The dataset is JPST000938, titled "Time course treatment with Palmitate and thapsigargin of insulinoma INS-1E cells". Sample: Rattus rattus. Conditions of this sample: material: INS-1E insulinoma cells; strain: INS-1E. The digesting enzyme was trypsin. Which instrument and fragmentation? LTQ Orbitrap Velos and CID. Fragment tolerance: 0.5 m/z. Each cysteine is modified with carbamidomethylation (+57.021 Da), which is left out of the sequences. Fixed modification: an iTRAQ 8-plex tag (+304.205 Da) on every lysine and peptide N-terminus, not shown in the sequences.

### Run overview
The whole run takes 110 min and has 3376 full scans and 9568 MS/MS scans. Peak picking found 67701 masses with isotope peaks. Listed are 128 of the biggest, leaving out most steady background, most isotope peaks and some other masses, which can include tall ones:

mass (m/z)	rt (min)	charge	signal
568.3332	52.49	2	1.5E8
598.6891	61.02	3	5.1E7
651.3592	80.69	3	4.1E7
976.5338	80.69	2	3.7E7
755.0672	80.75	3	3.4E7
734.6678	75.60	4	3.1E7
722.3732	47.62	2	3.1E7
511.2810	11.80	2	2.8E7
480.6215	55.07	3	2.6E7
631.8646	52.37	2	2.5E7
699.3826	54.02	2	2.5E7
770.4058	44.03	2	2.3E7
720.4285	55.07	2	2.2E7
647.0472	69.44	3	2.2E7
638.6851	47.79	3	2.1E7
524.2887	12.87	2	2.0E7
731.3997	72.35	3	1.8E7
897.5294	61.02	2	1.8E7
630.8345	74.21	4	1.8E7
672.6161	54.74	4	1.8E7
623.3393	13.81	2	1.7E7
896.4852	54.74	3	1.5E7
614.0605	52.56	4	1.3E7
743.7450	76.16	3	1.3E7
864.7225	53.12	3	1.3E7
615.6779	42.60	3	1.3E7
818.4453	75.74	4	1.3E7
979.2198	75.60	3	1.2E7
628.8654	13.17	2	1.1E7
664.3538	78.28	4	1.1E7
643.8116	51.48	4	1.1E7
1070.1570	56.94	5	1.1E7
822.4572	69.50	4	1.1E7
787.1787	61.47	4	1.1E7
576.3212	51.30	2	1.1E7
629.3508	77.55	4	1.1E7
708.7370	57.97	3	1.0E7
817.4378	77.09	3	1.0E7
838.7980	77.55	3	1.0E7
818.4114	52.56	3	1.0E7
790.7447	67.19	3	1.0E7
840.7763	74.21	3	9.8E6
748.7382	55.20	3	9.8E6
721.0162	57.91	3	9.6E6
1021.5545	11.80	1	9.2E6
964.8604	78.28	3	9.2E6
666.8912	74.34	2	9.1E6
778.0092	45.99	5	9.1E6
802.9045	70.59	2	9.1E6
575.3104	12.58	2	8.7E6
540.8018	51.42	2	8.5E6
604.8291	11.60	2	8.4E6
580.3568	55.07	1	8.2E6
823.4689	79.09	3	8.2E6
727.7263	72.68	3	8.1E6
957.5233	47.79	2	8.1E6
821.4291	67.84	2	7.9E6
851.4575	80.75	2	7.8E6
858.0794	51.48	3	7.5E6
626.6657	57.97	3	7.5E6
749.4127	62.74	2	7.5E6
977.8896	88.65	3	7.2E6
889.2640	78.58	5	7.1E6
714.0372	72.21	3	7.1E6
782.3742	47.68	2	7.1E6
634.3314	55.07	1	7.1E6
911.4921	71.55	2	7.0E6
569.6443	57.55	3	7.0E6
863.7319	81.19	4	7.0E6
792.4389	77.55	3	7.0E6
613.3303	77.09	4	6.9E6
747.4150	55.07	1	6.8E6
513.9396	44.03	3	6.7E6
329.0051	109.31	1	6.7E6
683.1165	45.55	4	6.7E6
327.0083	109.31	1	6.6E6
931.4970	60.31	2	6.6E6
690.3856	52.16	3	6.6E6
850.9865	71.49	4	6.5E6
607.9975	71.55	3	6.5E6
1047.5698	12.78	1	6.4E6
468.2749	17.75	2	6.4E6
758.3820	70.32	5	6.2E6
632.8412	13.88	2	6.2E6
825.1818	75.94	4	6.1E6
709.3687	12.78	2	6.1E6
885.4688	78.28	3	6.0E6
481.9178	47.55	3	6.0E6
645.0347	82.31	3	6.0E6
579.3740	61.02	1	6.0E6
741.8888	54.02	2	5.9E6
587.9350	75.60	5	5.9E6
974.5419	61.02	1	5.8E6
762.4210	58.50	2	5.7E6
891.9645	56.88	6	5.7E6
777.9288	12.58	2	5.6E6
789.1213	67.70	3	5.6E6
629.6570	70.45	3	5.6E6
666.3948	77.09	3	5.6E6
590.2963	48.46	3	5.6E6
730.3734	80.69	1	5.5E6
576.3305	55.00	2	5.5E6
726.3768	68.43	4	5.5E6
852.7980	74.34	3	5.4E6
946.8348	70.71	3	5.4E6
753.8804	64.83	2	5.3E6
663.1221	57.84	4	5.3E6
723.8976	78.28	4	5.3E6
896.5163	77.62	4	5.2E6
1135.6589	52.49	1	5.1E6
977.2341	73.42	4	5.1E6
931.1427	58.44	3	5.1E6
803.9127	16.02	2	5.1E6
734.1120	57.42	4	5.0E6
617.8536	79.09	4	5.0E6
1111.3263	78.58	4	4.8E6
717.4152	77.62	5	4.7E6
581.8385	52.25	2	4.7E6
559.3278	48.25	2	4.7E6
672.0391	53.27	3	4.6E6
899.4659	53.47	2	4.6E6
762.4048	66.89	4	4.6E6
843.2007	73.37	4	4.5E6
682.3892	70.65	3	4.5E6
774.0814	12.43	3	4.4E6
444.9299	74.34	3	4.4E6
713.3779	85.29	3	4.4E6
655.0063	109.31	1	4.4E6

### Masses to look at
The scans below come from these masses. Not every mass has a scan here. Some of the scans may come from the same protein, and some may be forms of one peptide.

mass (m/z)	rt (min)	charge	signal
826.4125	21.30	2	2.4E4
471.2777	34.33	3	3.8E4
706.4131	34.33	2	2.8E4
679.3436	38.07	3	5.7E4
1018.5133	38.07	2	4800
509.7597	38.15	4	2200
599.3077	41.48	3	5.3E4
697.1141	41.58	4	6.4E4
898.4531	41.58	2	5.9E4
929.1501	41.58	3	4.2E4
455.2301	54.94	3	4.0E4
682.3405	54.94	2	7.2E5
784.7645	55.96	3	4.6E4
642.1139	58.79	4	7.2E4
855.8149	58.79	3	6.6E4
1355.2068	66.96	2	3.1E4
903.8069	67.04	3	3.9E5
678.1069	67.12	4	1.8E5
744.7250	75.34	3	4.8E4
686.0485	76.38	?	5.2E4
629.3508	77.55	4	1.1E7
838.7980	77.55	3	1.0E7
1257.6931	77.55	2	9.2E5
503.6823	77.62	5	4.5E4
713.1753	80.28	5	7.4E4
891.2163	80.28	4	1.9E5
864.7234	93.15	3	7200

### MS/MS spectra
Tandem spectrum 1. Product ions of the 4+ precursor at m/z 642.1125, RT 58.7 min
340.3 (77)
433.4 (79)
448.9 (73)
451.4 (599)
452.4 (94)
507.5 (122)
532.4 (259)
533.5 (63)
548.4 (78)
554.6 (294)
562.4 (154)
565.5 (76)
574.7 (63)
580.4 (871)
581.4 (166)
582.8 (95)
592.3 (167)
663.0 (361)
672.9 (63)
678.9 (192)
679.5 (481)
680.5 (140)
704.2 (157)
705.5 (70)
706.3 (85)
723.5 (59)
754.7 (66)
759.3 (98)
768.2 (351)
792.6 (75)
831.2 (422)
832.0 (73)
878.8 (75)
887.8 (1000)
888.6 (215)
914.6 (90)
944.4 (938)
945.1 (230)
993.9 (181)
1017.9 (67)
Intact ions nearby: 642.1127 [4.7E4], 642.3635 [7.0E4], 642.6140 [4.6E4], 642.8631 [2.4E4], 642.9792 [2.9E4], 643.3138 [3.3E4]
Peak labels: y3++ at 340.3, y1+ at 451.4, y1+ M+1 at 452.4, b2+ at 532.4, b2+ M+1 at 533.5, y2-H2O+ at 562.4, y12+++ at 574.7, y2+ at 580.4, y2+ M+1 at 581.4, y15+++ at 678.9, y3+ at 679.5, y3+ M+1 at 680.5, y9++ at 704.2, y10++ at 768.2, y4+ at 792.6, b12++ at 831.2, b13++ at 887.8, b6-H2O+ at 914.6, b14++ at 944.4, b15++ at 993.9, y15++ at 1017.9
Top hit: QVPDTSVQETDRILVEK (0.99)

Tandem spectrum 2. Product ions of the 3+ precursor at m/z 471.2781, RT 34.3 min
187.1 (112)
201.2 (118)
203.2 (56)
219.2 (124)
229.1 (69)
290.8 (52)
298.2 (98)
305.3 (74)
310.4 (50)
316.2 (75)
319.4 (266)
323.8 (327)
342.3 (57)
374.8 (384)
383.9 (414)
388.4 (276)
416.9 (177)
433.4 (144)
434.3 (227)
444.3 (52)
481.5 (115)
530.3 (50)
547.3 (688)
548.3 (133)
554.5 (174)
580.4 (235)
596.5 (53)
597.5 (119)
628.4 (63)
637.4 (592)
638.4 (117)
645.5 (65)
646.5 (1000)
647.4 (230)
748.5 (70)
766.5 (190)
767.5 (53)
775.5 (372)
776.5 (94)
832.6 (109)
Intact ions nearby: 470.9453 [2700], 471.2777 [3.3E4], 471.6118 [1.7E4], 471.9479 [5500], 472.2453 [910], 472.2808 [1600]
Peak labels: y2++ at 290.8, y3++ at 319.4, b3++ at 323.8, y4-H2O++ at 374.8, y4++ at 383.9, b4++ at 388.4, b5++ at 416.9, y5++ or y1-H2O+ at 433.4, b1+ at 434.3, b6++ at 481.5, b2+ at 547.3, b2+ M+1 at 548.3, y2+ at 580.4, b3-H2O+ at 628.4, y3+ at 637.4, y3+ M+1 at 638.4, b3+ at 646.5, b3+ M+1 at 647.4, y4-H2O+ at 748.5, y4+ at 766.5, y4+ M+1 at 767.5, b4+ at 775.5, b4+ M+1 at 776.5, b5+ at 832.6
Top hit: ELVEGEK (0.99)

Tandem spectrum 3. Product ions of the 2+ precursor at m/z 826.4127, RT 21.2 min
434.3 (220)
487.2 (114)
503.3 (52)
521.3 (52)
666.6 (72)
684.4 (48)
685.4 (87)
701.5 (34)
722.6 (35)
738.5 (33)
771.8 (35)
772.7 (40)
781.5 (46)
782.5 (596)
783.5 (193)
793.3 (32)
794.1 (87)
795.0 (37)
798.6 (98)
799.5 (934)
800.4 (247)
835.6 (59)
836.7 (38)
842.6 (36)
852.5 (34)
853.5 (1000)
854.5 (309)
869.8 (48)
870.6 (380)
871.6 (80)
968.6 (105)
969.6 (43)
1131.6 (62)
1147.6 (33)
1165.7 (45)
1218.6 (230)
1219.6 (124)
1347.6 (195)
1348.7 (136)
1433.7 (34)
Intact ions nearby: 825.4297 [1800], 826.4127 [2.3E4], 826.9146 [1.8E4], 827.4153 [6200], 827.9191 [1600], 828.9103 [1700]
Peak labels: b1+ at 434.3, y5+ at 487.2, b2-H2O+ at 503.3, b2+ at 521.3, b3+ at 684.4, y7+ at 685.4, b4-H2O+ at 781.5, y8+ at 782.5, y8+ M+1 at 783.5, b4+ at 799.5, b4+ M+1 at 800.4, y9-H2O+ at 835.6, y9-H2O+ M+1 at 836.7, a5+ at 842.6, b5-H2O+ at 852.5, y9+ at 853.5, y9+ M+1 at 854.5, b5+ at 870.6, b5+ M+1 at 871.6, y10+ at 968.6, y10+ M+1 at 969.6, y11+ at 1131.6, b8-H2O+ at 1147.6, b8+ at 1165.7, y12+ at 1218.6, y12+ M+1 at 1219.6
Top hit: ESYDAPPTPSGAR (0.99)

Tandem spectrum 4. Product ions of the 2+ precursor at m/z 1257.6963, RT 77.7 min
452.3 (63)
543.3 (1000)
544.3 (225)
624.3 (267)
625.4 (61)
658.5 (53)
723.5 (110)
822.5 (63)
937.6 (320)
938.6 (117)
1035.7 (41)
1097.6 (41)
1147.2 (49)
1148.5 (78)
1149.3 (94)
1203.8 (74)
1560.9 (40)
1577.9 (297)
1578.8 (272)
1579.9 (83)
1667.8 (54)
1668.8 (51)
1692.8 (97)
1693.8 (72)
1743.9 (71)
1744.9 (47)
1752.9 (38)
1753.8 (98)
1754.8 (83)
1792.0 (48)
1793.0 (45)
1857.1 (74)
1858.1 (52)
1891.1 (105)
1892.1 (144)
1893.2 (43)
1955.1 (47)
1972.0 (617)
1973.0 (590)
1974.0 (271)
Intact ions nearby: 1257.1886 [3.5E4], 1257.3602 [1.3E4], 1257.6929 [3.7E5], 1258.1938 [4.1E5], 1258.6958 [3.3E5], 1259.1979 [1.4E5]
Peak labels: b1+ at 452.3, y5+ at 543.3, y5+ M+1 at 544.3, b3+ at 624.3, b3+ M+1 at 625.4, y6+ at 658.5, b4+ at 723.5, b5+ at 822.5, b6+ at 937.6, b6+ M+1 at 938.6, b7+ at 1097.6, y8+ at 1203.8, y11-NH3+ at 1560.9, y11+ at 1577.9, y11+ M+1 at 1578.8, y12+ at 1692.8, y12+ M+1 at 1693.8, b10+ at 1743.9, b10+ M+1 at 1744.9, y13+ at 1792.0, y13+ M+1 at 1793.0, b11+ at 1857.1, b11+ M+1 at 1858.1, y14+ at 1891.1, y14+ M+1 at 1892.1, b12-NH3+ at 1955.1, b12+ at 1972.0, b12+ M+1 at 1973.0
Top hit: FGDVVDCTLKLDPITGR (0.99)

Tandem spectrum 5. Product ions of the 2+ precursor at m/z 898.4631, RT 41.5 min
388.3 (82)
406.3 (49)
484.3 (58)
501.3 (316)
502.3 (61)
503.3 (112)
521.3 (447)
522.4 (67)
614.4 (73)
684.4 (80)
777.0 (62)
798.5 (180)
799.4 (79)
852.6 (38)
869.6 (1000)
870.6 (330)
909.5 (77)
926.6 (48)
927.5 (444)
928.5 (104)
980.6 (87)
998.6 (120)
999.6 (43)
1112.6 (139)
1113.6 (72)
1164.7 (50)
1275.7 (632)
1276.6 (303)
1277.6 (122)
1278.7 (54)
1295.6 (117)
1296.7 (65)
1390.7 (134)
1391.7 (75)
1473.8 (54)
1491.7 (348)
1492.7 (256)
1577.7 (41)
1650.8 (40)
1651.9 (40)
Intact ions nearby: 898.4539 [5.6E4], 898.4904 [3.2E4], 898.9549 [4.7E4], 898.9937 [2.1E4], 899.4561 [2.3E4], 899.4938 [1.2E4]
Peak labels: b1+ at 406.3, y5-NH3+ at 484.3, y5+ at 501.3, y5+ M+1 at 502.3, b2-H2O+ at 503.3, b2+ at 521.3, b2+ M+1 at 522.4, y6+ at 614.4, b3+ at 684.4, b4+ at 798.5, b4+ M+1 at 799.4, y9-NH3+ at 852.6, y9+ at 869.6, y9+ M+1 at 870.6, b5-H2O+ at 909.5, b5+ at 927.5, b5+ M+1 at 928.5, y10-H2O+ at 980.6, y10+ at 998.6, y10+ M+1 at 999.6, y11+ at 1112.6, y11+ M+1 at 1113.6, b8-H2O+ at 1164.7, y12+ at 1275.7, y12+ M+1 at 1276.6, b9+ at 1295.6, b9+ M+1 at 1296.7, y13+ at 1390.7, y13+ M+1 at 1391.7
Top hit: TDYNEPGTIPSAAR (0.90)

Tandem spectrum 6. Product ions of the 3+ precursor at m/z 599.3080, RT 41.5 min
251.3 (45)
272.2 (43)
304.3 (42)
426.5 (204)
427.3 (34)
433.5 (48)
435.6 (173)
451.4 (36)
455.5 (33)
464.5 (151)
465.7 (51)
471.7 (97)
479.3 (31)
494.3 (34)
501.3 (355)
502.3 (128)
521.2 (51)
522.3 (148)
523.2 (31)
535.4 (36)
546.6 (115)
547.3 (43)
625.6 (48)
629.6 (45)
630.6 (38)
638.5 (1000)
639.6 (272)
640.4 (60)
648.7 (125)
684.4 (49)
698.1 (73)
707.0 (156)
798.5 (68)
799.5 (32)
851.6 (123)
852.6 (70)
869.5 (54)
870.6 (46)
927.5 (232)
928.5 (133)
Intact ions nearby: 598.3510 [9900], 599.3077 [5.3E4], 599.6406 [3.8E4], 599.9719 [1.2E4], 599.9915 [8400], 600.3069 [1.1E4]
The same neutral mass as scan 5, at another charge and at about the same time. Recurring here: scan 5's b2+, b3+, b4+, b5+, y5+ and y9+.
Peak labels: y5++ at 251.3, y9++ at 435.6, b5++ at 464.5, y5+ at 501.3, y5+ M+1 at 502.3, b2+ at 521.2, y12++ at 638.5, b9++ at 648.7, b3+ at 684.4, b4+ at 798.5, b4+ M+1 at 799.5, y9+ at 869.5, b5+ at 927.5, b5+ M+1 at 928.5
Top hit: TDYNEPGTIPSAAR (0.90)

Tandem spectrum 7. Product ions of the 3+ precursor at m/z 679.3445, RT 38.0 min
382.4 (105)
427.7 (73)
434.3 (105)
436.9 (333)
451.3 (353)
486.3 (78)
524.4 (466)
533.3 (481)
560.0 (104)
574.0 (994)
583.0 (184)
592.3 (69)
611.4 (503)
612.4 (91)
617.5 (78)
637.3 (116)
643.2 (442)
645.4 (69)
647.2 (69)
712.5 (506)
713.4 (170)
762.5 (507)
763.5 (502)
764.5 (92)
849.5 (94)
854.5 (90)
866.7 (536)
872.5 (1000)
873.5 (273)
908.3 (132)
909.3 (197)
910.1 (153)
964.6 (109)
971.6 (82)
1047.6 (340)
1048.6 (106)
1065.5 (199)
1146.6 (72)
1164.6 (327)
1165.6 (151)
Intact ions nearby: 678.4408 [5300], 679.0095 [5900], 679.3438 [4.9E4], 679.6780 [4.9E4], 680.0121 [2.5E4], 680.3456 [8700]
Peak labels: b1+ at 434.3, y4++ at 436.9, y1+ at 451.3, y5++ at 486.3, b8-H2O++ at 524.4, b8++ at 533.3, b9-H2O++ at 574.0, b9++ at 583.0, b3+ at 592.3, y2+ at 611.4, y2+ M+1 at 612.4, b4-H2O+ at 645.4, y3+ at 712.5, b5+ at 762.5, b6+ at 849.5, y4-H2O+ at 854.5, y4+ at 872.5, y4+ M+1 at 873.5, b7+ at 964.6, y5+ at 971.6, b8-H2O+ at 1047.6, b8-H2O+ M+1 at 1048.6, b8+ at 1065.5, b9-H2O+ at 1146.6, b9+ at 1164.6, b9+ M+1 at 1165.6
Top hit: EGTAVSDTVCTCK (0.99)

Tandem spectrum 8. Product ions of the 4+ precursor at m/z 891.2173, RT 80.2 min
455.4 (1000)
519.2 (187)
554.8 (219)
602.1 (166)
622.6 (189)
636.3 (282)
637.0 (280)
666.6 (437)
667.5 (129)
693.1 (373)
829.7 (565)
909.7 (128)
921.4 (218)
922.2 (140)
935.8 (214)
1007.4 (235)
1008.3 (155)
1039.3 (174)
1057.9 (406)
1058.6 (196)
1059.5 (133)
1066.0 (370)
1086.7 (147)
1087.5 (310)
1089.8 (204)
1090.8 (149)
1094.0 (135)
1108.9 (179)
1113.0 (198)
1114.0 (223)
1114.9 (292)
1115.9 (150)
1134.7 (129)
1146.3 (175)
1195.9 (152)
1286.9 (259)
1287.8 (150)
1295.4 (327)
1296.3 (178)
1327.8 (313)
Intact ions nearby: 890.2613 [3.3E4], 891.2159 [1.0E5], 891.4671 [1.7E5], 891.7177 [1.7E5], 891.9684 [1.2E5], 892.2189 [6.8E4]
Peak labels: b3++ at 455.4, b4++ at 519.2, b5++ at 554.8, y9++ at 602.1, b6++ at 636.3, y10++ at 666.6, b7++ or y17+++ at 693.1, b10++ at 829.7, b3+ at 909.7, b12++ at 935.8, y17++ at 1039.3, y18++ at 1089.8, y19++ at 1146.3
Top hit: KGDQAYLTGDVLVM(ox)DELGYLYFRDR (0.99)

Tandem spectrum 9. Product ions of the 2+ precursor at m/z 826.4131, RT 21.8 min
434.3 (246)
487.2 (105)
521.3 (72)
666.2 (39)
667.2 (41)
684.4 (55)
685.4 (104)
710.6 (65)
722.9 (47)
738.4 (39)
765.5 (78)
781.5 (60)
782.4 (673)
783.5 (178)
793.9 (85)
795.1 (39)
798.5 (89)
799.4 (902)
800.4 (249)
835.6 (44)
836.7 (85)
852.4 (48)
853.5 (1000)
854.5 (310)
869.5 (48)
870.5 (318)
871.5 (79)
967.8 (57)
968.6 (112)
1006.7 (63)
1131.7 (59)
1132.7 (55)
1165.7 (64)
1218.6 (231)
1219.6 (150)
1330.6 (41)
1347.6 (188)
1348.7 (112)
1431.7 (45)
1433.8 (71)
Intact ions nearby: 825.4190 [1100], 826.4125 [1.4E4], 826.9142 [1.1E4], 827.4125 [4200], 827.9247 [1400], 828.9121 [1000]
The same precursor as scan 3. Shared peaks include that scan's b8+, y5+, y7+, y8+, y9+, y10+, y11+ and y12+.
Peak labels: b1+ at 434.3, y5+ at 487.2, b2+ at 521.3, b3+ at 684.4, y7+ at 685.4, y8-NH3+ at 765.5, b4-H2O+ at 781.5, y8+ at 782.4, y8+ M+1 at 783.5, b4+ at 799.4, b4+ M+1 at 800.4, y9-H2O+ at 835.6, b5-H2O+ at 852.4, y9+ at 853.5, y9+ M+1 at 854.5, b5+ at 870.5, b5+ M+1 at 871.5, y10+ at 968.6, y11+ at 1131.7, b8+ at 1165.7, y12+ at 1218.6, y12+ M+1 at 1219.6
Top hit: ESYDAPPTPSGAR (0.99)

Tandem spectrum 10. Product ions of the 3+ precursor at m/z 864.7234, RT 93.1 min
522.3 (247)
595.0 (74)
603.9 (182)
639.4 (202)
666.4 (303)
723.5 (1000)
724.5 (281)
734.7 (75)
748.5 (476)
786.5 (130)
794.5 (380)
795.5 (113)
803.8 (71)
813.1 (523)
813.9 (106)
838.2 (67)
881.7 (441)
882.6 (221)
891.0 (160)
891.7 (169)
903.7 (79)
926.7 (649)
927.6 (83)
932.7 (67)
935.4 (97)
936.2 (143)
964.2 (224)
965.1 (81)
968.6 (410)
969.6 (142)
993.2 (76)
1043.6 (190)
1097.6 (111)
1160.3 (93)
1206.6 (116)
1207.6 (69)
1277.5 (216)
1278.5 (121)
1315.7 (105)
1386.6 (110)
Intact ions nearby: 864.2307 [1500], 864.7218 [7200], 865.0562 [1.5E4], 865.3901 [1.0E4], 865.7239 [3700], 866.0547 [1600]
Peak labels: -
Top hit: no reliable match

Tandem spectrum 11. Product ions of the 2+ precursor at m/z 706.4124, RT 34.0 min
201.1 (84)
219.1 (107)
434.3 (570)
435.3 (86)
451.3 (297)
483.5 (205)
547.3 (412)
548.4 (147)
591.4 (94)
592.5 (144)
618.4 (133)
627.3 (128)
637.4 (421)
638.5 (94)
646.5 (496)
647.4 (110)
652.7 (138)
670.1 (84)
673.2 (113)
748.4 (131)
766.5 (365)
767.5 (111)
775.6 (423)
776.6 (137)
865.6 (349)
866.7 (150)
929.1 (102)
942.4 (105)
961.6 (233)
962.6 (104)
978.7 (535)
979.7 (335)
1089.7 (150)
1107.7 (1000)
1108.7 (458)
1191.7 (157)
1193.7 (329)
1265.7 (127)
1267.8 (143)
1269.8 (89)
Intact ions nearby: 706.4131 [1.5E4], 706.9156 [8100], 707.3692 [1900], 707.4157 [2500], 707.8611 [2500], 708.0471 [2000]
The same neutral mass as scan 2, in a different charge state and at about the same time. Shared peaks include that scan's b1+, b2+, b3+, b4+, y3+ and y4+.
Peak labels: b1+ at 434.3, b1+ M+1 at 435.3, y1+ at 451.3, b2+ at 547.3, b2+ M+1 at 548.4, a3+ at 618.4, y3+ at 637.4, y3+ M+1 at 638.5, b3+ at 646.5, b3+ M+1 at 647.4, y4-H2O+ at 748.4, y4+ at 766.5, y4+ M+1 at 767.5, b4+ at 775.6, b4+ M+1 at 776.6, y5+ at 865.6, y5+ M+1 at 866.7, b6+ at 961.6, b6+ M+1 at 962.6, y6+ at 978.7, y6+ M+1 at 979.7
Top hit: ELVEGEK (0.99)

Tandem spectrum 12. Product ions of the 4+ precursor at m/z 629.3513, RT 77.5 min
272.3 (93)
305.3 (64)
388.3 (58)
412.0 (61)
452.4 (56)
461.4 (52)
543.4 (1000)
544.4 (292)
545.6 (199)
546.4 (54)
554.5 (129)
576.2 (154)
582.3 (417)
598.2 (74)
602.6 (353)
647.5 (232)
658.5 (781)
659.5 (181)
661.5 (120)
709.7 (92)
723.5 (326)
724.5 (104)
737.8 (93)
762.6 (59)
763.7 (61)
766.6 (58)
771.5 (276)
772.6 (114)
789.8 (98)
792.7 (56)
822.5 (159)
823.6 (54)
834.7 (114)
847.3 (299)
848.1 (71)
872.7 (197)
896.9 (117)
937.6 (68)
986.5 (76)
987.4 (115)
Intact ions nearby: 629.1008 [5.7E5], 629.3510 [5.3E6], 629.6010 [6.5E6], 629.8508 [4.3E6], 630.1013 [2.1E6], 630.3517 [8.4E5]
Same neutral mass as scan 4, in a different charge state and at about the same time. Recurring here: that scan's b1+, b4+, b5+, b6+, y5+ and y6+.
Peak labels: y5++ at 272.3, b1+ at 452.4, y5+ at 543.4, y5+ M+1 at 544.4, y13+++ at 598.2, y8++ at 602.6, b9-H2O++ at 647.5, y6+ at 658.5, y6+ M+1 at 659.5, y10++ at 709.7, b4+ at 723.5, b4+ M+1 at 724.5, y7+ at 771.5, y7+ M+1 at 772.6, y11++ at 789.8, b5+ at 822.5, b5+ M+1 at 823.6, y12++ at 847.3, b10++ at 872.7, y13++ at 896.9, b6+ at 937.6, b12++ at 986.5
Top hit: FGDVVDCTLKLDPITGR (0.99)

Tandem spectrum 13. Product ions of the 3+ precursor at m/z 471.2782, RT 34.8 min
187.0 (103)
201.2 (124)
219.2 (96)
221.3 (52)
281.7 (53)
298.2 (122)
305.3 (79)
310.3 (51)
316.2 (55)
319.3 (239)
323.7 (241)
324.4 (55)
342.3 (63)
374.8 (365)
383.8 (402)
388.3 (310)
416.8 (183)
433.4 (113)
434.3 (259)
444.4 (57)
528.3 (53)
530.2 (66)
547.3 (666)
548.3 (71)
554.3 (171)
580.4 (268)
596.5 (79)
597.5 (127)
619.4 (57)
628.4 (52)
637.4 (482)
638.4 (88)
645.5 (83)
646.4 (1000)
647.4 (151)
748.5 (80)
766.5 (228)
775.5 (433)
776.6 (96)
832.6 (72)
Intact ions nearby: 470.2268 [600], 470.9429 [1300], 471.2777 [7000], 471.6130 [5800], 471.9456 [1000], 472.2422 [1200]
The same precursor as scan 2. The peaks in common include that scan's b4++, b5+, b5++, y2+, y3+, y3++, y4+ and y4++.
Peak labels: y3++ at 319.3, b3++ at 323.7, y4-H2O++ at 374.8, y4++ at 383.8, b4++ at 388.3, b5++ at 416.8, y5++ or y1-H2O+ at 433.4, b1+ at 434.3, b2+ at 547.3, b2+ M+1 at 548.3, y2+ at 580.4, y3-H2O+ at 619.4, b3-H2O+ at 628.4, y3+ at 637.4, y3+ M+1 at 638.4, b3+ at 646.4, b3+ M+1 at 647.4, y4-H2O+ at 748.5, y4+ at 766.5, b4+ at 775.5, b4+ M+1 at 776.6, b5+ at 832.6
Top hit: ELVEGEK (0.99)

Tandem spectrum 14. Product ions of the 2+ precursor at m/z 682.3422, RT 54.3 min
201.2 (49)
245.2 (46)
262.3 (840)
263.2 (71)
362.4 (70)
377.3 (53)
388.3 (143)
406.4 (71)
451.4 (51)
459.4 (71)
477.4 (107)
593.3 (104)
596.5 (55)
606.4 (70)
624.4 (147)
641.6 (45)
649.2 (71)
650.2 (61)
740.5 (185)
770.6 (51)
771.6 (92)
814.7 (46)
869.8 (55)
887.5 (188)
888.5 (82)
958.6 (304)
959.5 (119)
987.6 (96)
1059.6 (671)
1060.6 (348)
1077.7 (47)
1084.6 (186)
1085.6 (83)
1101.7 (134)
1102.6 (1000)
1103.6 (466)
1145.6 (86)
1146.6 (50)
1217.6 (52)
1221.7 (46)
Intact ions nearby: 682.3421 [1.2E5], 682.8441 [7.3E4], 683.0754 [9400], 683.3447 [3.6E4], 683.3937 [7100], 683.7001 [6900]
Peak labels: y2-NH3+ at 245.2, y2+ at 262.3, y3+ at 377.3, b1+ at 406.4, b2-H2O+ at 459.4, b2+ at 477.4, y5+ at 593.3, a3+ at 596.5, b3-H2O+ at 606.4, b3+ at 624.4, y6+ at 740.5, b4+ at 771.6, y7+ at 887.5, y7+ M+1 at 888.5, y8+ at 958.6, y8+ M+1 at 959.5, b6+ at 987.6, b7-H2O+ at 1084.6, b7-H2O+ M+1 at 1085.6, b7+ at 1102.6, b7+ M+1 at 1103.6
Top hit: TAFFSEDSR (0.99)

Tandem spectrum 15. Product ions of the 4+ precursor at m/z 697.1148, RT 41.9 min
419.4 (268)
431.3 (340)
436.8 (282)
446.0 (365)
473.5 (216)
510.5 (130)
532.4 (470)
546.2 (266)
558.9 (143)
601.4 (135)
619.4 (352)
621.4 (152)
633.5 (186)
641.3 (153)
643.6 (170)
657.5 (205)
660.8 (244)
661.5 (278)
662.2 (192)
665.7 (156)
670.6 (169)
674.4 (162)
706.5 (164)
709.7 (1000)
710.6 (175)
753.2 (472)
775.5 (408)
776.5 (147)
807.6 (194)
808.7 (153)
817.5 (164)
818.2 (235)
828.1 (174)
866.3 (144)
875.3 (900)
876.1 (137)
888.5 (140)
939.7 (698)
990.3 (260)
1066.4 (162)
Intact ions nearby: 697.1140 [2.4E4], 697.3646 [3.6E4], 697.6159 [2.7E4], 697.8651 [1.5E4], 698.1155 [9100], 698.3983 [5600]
Peak labels: b1+ at 419.4, y4+ at 431.3, y10+++ at 473.5, b2+ at 532.4, y5+ at 546.2, b3-H2O+ at 601.4, b3+ at 619.4, y6+ at 674.4, b4+ at 706.5, y10++ at 709.7, y11++ at 753.2, y7+ at 775.5, y7+ M+1 at 776.5, b5+ at 807.6, y12++ at 817.5, y13++ at 875.3, y8+ at 888.5, y14++ at 939.7, y15++ at 990.3
Top hit: NLSSTTEDESPKLTQN(deam)GAQR (0.95)

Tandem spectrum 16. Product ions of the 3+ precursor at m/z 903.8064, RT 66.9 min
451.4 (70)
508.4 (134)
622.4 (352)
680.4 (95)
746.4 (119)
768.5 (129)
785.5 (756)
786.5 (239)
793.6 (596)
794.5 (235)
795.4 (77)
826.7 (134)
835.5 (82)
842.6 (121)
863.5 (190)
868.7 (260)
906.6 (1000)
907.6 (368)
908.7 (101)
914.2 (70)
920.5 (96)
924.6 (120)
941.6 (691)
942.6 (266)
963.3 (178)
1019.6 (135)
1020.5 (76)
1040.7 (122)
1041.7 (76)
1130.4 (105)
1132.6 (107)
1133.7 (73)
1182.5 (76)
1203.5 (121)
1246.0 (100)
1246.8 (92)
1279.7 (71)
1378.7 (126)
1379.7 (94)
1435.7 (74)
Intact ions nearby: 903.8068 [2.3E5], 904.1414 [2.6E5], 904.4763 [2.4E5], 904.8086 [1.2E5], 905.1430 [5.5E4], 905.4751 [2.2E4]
Peak labels: y1+ at 451.4, y2+ at 508.4, y3+ at 622.4, b3+ at 680.4, y4-NH3+ at 768.5, y4+ at 785.5, y4+ M+1 at 786.5, b4+ at 793.6, b4+ M+1 at 794.5, b12-H2O++ at 826.7, b12++ at 835.5, b5+ at 906.6, b5+ M+1 at 907.6, y6-NH3+ at 924.6, y6+ at 941.6, y6+ M+1 at 942.6, b15++ at 963.3, y7+ at 1040.7, y7+ M+1 at 1041.7, b18++ at 1130.4, b7+ at 1132.6, b7+ M+1 at 1133.7
Top hit: DM(ox)IILPEM(diox)VGSMVGVYNGK (0.85); else DM(diox)IILPEMVGSM(ox)VGVYNGK (0.05)
The peaks do not settle the modification site.

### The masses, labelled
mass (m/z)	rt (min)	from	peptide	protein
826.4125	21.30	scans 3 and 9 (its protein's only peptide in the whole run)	ESYDAPPTPSGAR	Wrnip1 (rests on one peptide)
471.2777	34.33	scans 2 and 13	ELVEGEK	Lad1
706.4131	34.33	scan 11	ELVEGEK	Lad1
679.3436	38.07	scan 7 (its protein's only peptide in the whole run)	EGTAVSDTVCTCK	Cd40 (rests on one peptide)
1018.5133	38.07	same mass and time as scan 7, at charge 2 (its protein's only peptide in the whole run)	EGTAVSDTVCTCK	Cd40 (rests on one peptide)
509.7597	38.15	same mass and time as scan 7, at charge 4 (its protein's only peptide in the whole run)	EGTAVSDTVCTCK	Cd40 (rests on one peptide)
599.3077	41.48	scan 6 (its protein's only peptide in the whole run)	TDYNEPGTIPSAAR	Spen (rests on one peptide)
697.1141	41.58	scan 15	NLSSTTEDESPKLTQN(deam)GAQR	Lad1
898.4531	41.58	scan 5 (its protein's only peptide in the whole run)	TDYNEPGTIPSAAR	Spen (rests on one peptide)
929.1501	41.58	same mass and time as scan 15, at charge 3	NLSSTTEDESPKLTQN(deam)GAQR	Lad1
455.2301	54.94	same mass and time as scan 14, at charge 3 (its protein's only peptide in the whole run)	TAFFSEDSR	Cdh1 (rests on one peptide)
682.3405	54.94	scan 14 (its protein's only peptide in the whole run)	TAFFSEDSR	Cdh1 (rests on one peptide)
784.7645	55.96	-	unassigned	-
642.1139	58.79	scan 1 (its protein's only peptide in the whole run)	QVPDTSVQETDRILVEK	Emc4 (rests on one peptide)
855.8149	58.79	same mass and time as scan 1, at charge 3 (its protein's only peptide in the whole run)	QVPDTSVQETDRILVEK	Emc4 (rests on one peptide)
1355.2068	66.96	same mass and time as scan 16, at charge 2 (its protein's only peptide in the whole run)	DM(ox)IILPEM(diox)VGSMVGVYNGK (site uncertain)	Rps15 (rests on one peptide)
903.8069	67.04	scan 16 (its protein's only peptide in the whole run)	DM(ox)IILPEM(diox)VGSMVGVYNGK (site uncertain)	Rps15 (rests on one peptide)
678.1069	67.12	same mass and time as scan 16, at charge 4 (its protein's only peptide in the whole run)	DM(ox)IILPEM(diox)VGSMVGVYNGK (site uncertain)	Rps15 (rests on one peptide)
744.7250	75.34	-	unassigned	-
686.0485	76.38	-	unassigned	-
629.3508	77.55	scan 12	FGDVVDCTLKLDPITGR	Hnrnpd
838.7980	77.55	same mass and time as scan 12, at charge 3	FGDVVDCTLKLDPITGR	Hnrnpd
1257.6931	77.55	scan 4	FGDVVDCTLKLDPITGR	Hnrnpd
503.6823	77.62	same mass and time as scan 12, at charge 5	FGDVVDCTLKLDPITGR	Hnrnpd
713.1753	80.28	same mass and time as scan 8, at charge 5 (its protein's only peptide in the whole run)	KGDQAYLTGDVLVM(ox)DELGYLYFRDR	Slc27a4 (rests on one peptide)
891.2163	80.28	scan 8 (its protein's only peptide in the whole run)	KGDQAYLTGDVLVM(ox)DELGYLYFRDR	Slc27a4 (rests on one peptide)
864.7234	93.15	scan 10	unassigned	-

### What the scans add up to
- Scans 2, 11, 13 and 15: 2 peptides of Ladinin 1 (Lad1, G3V779, Rattus norvegicus). These scans cover residues 72-91 and 199-205 of its 555 residues.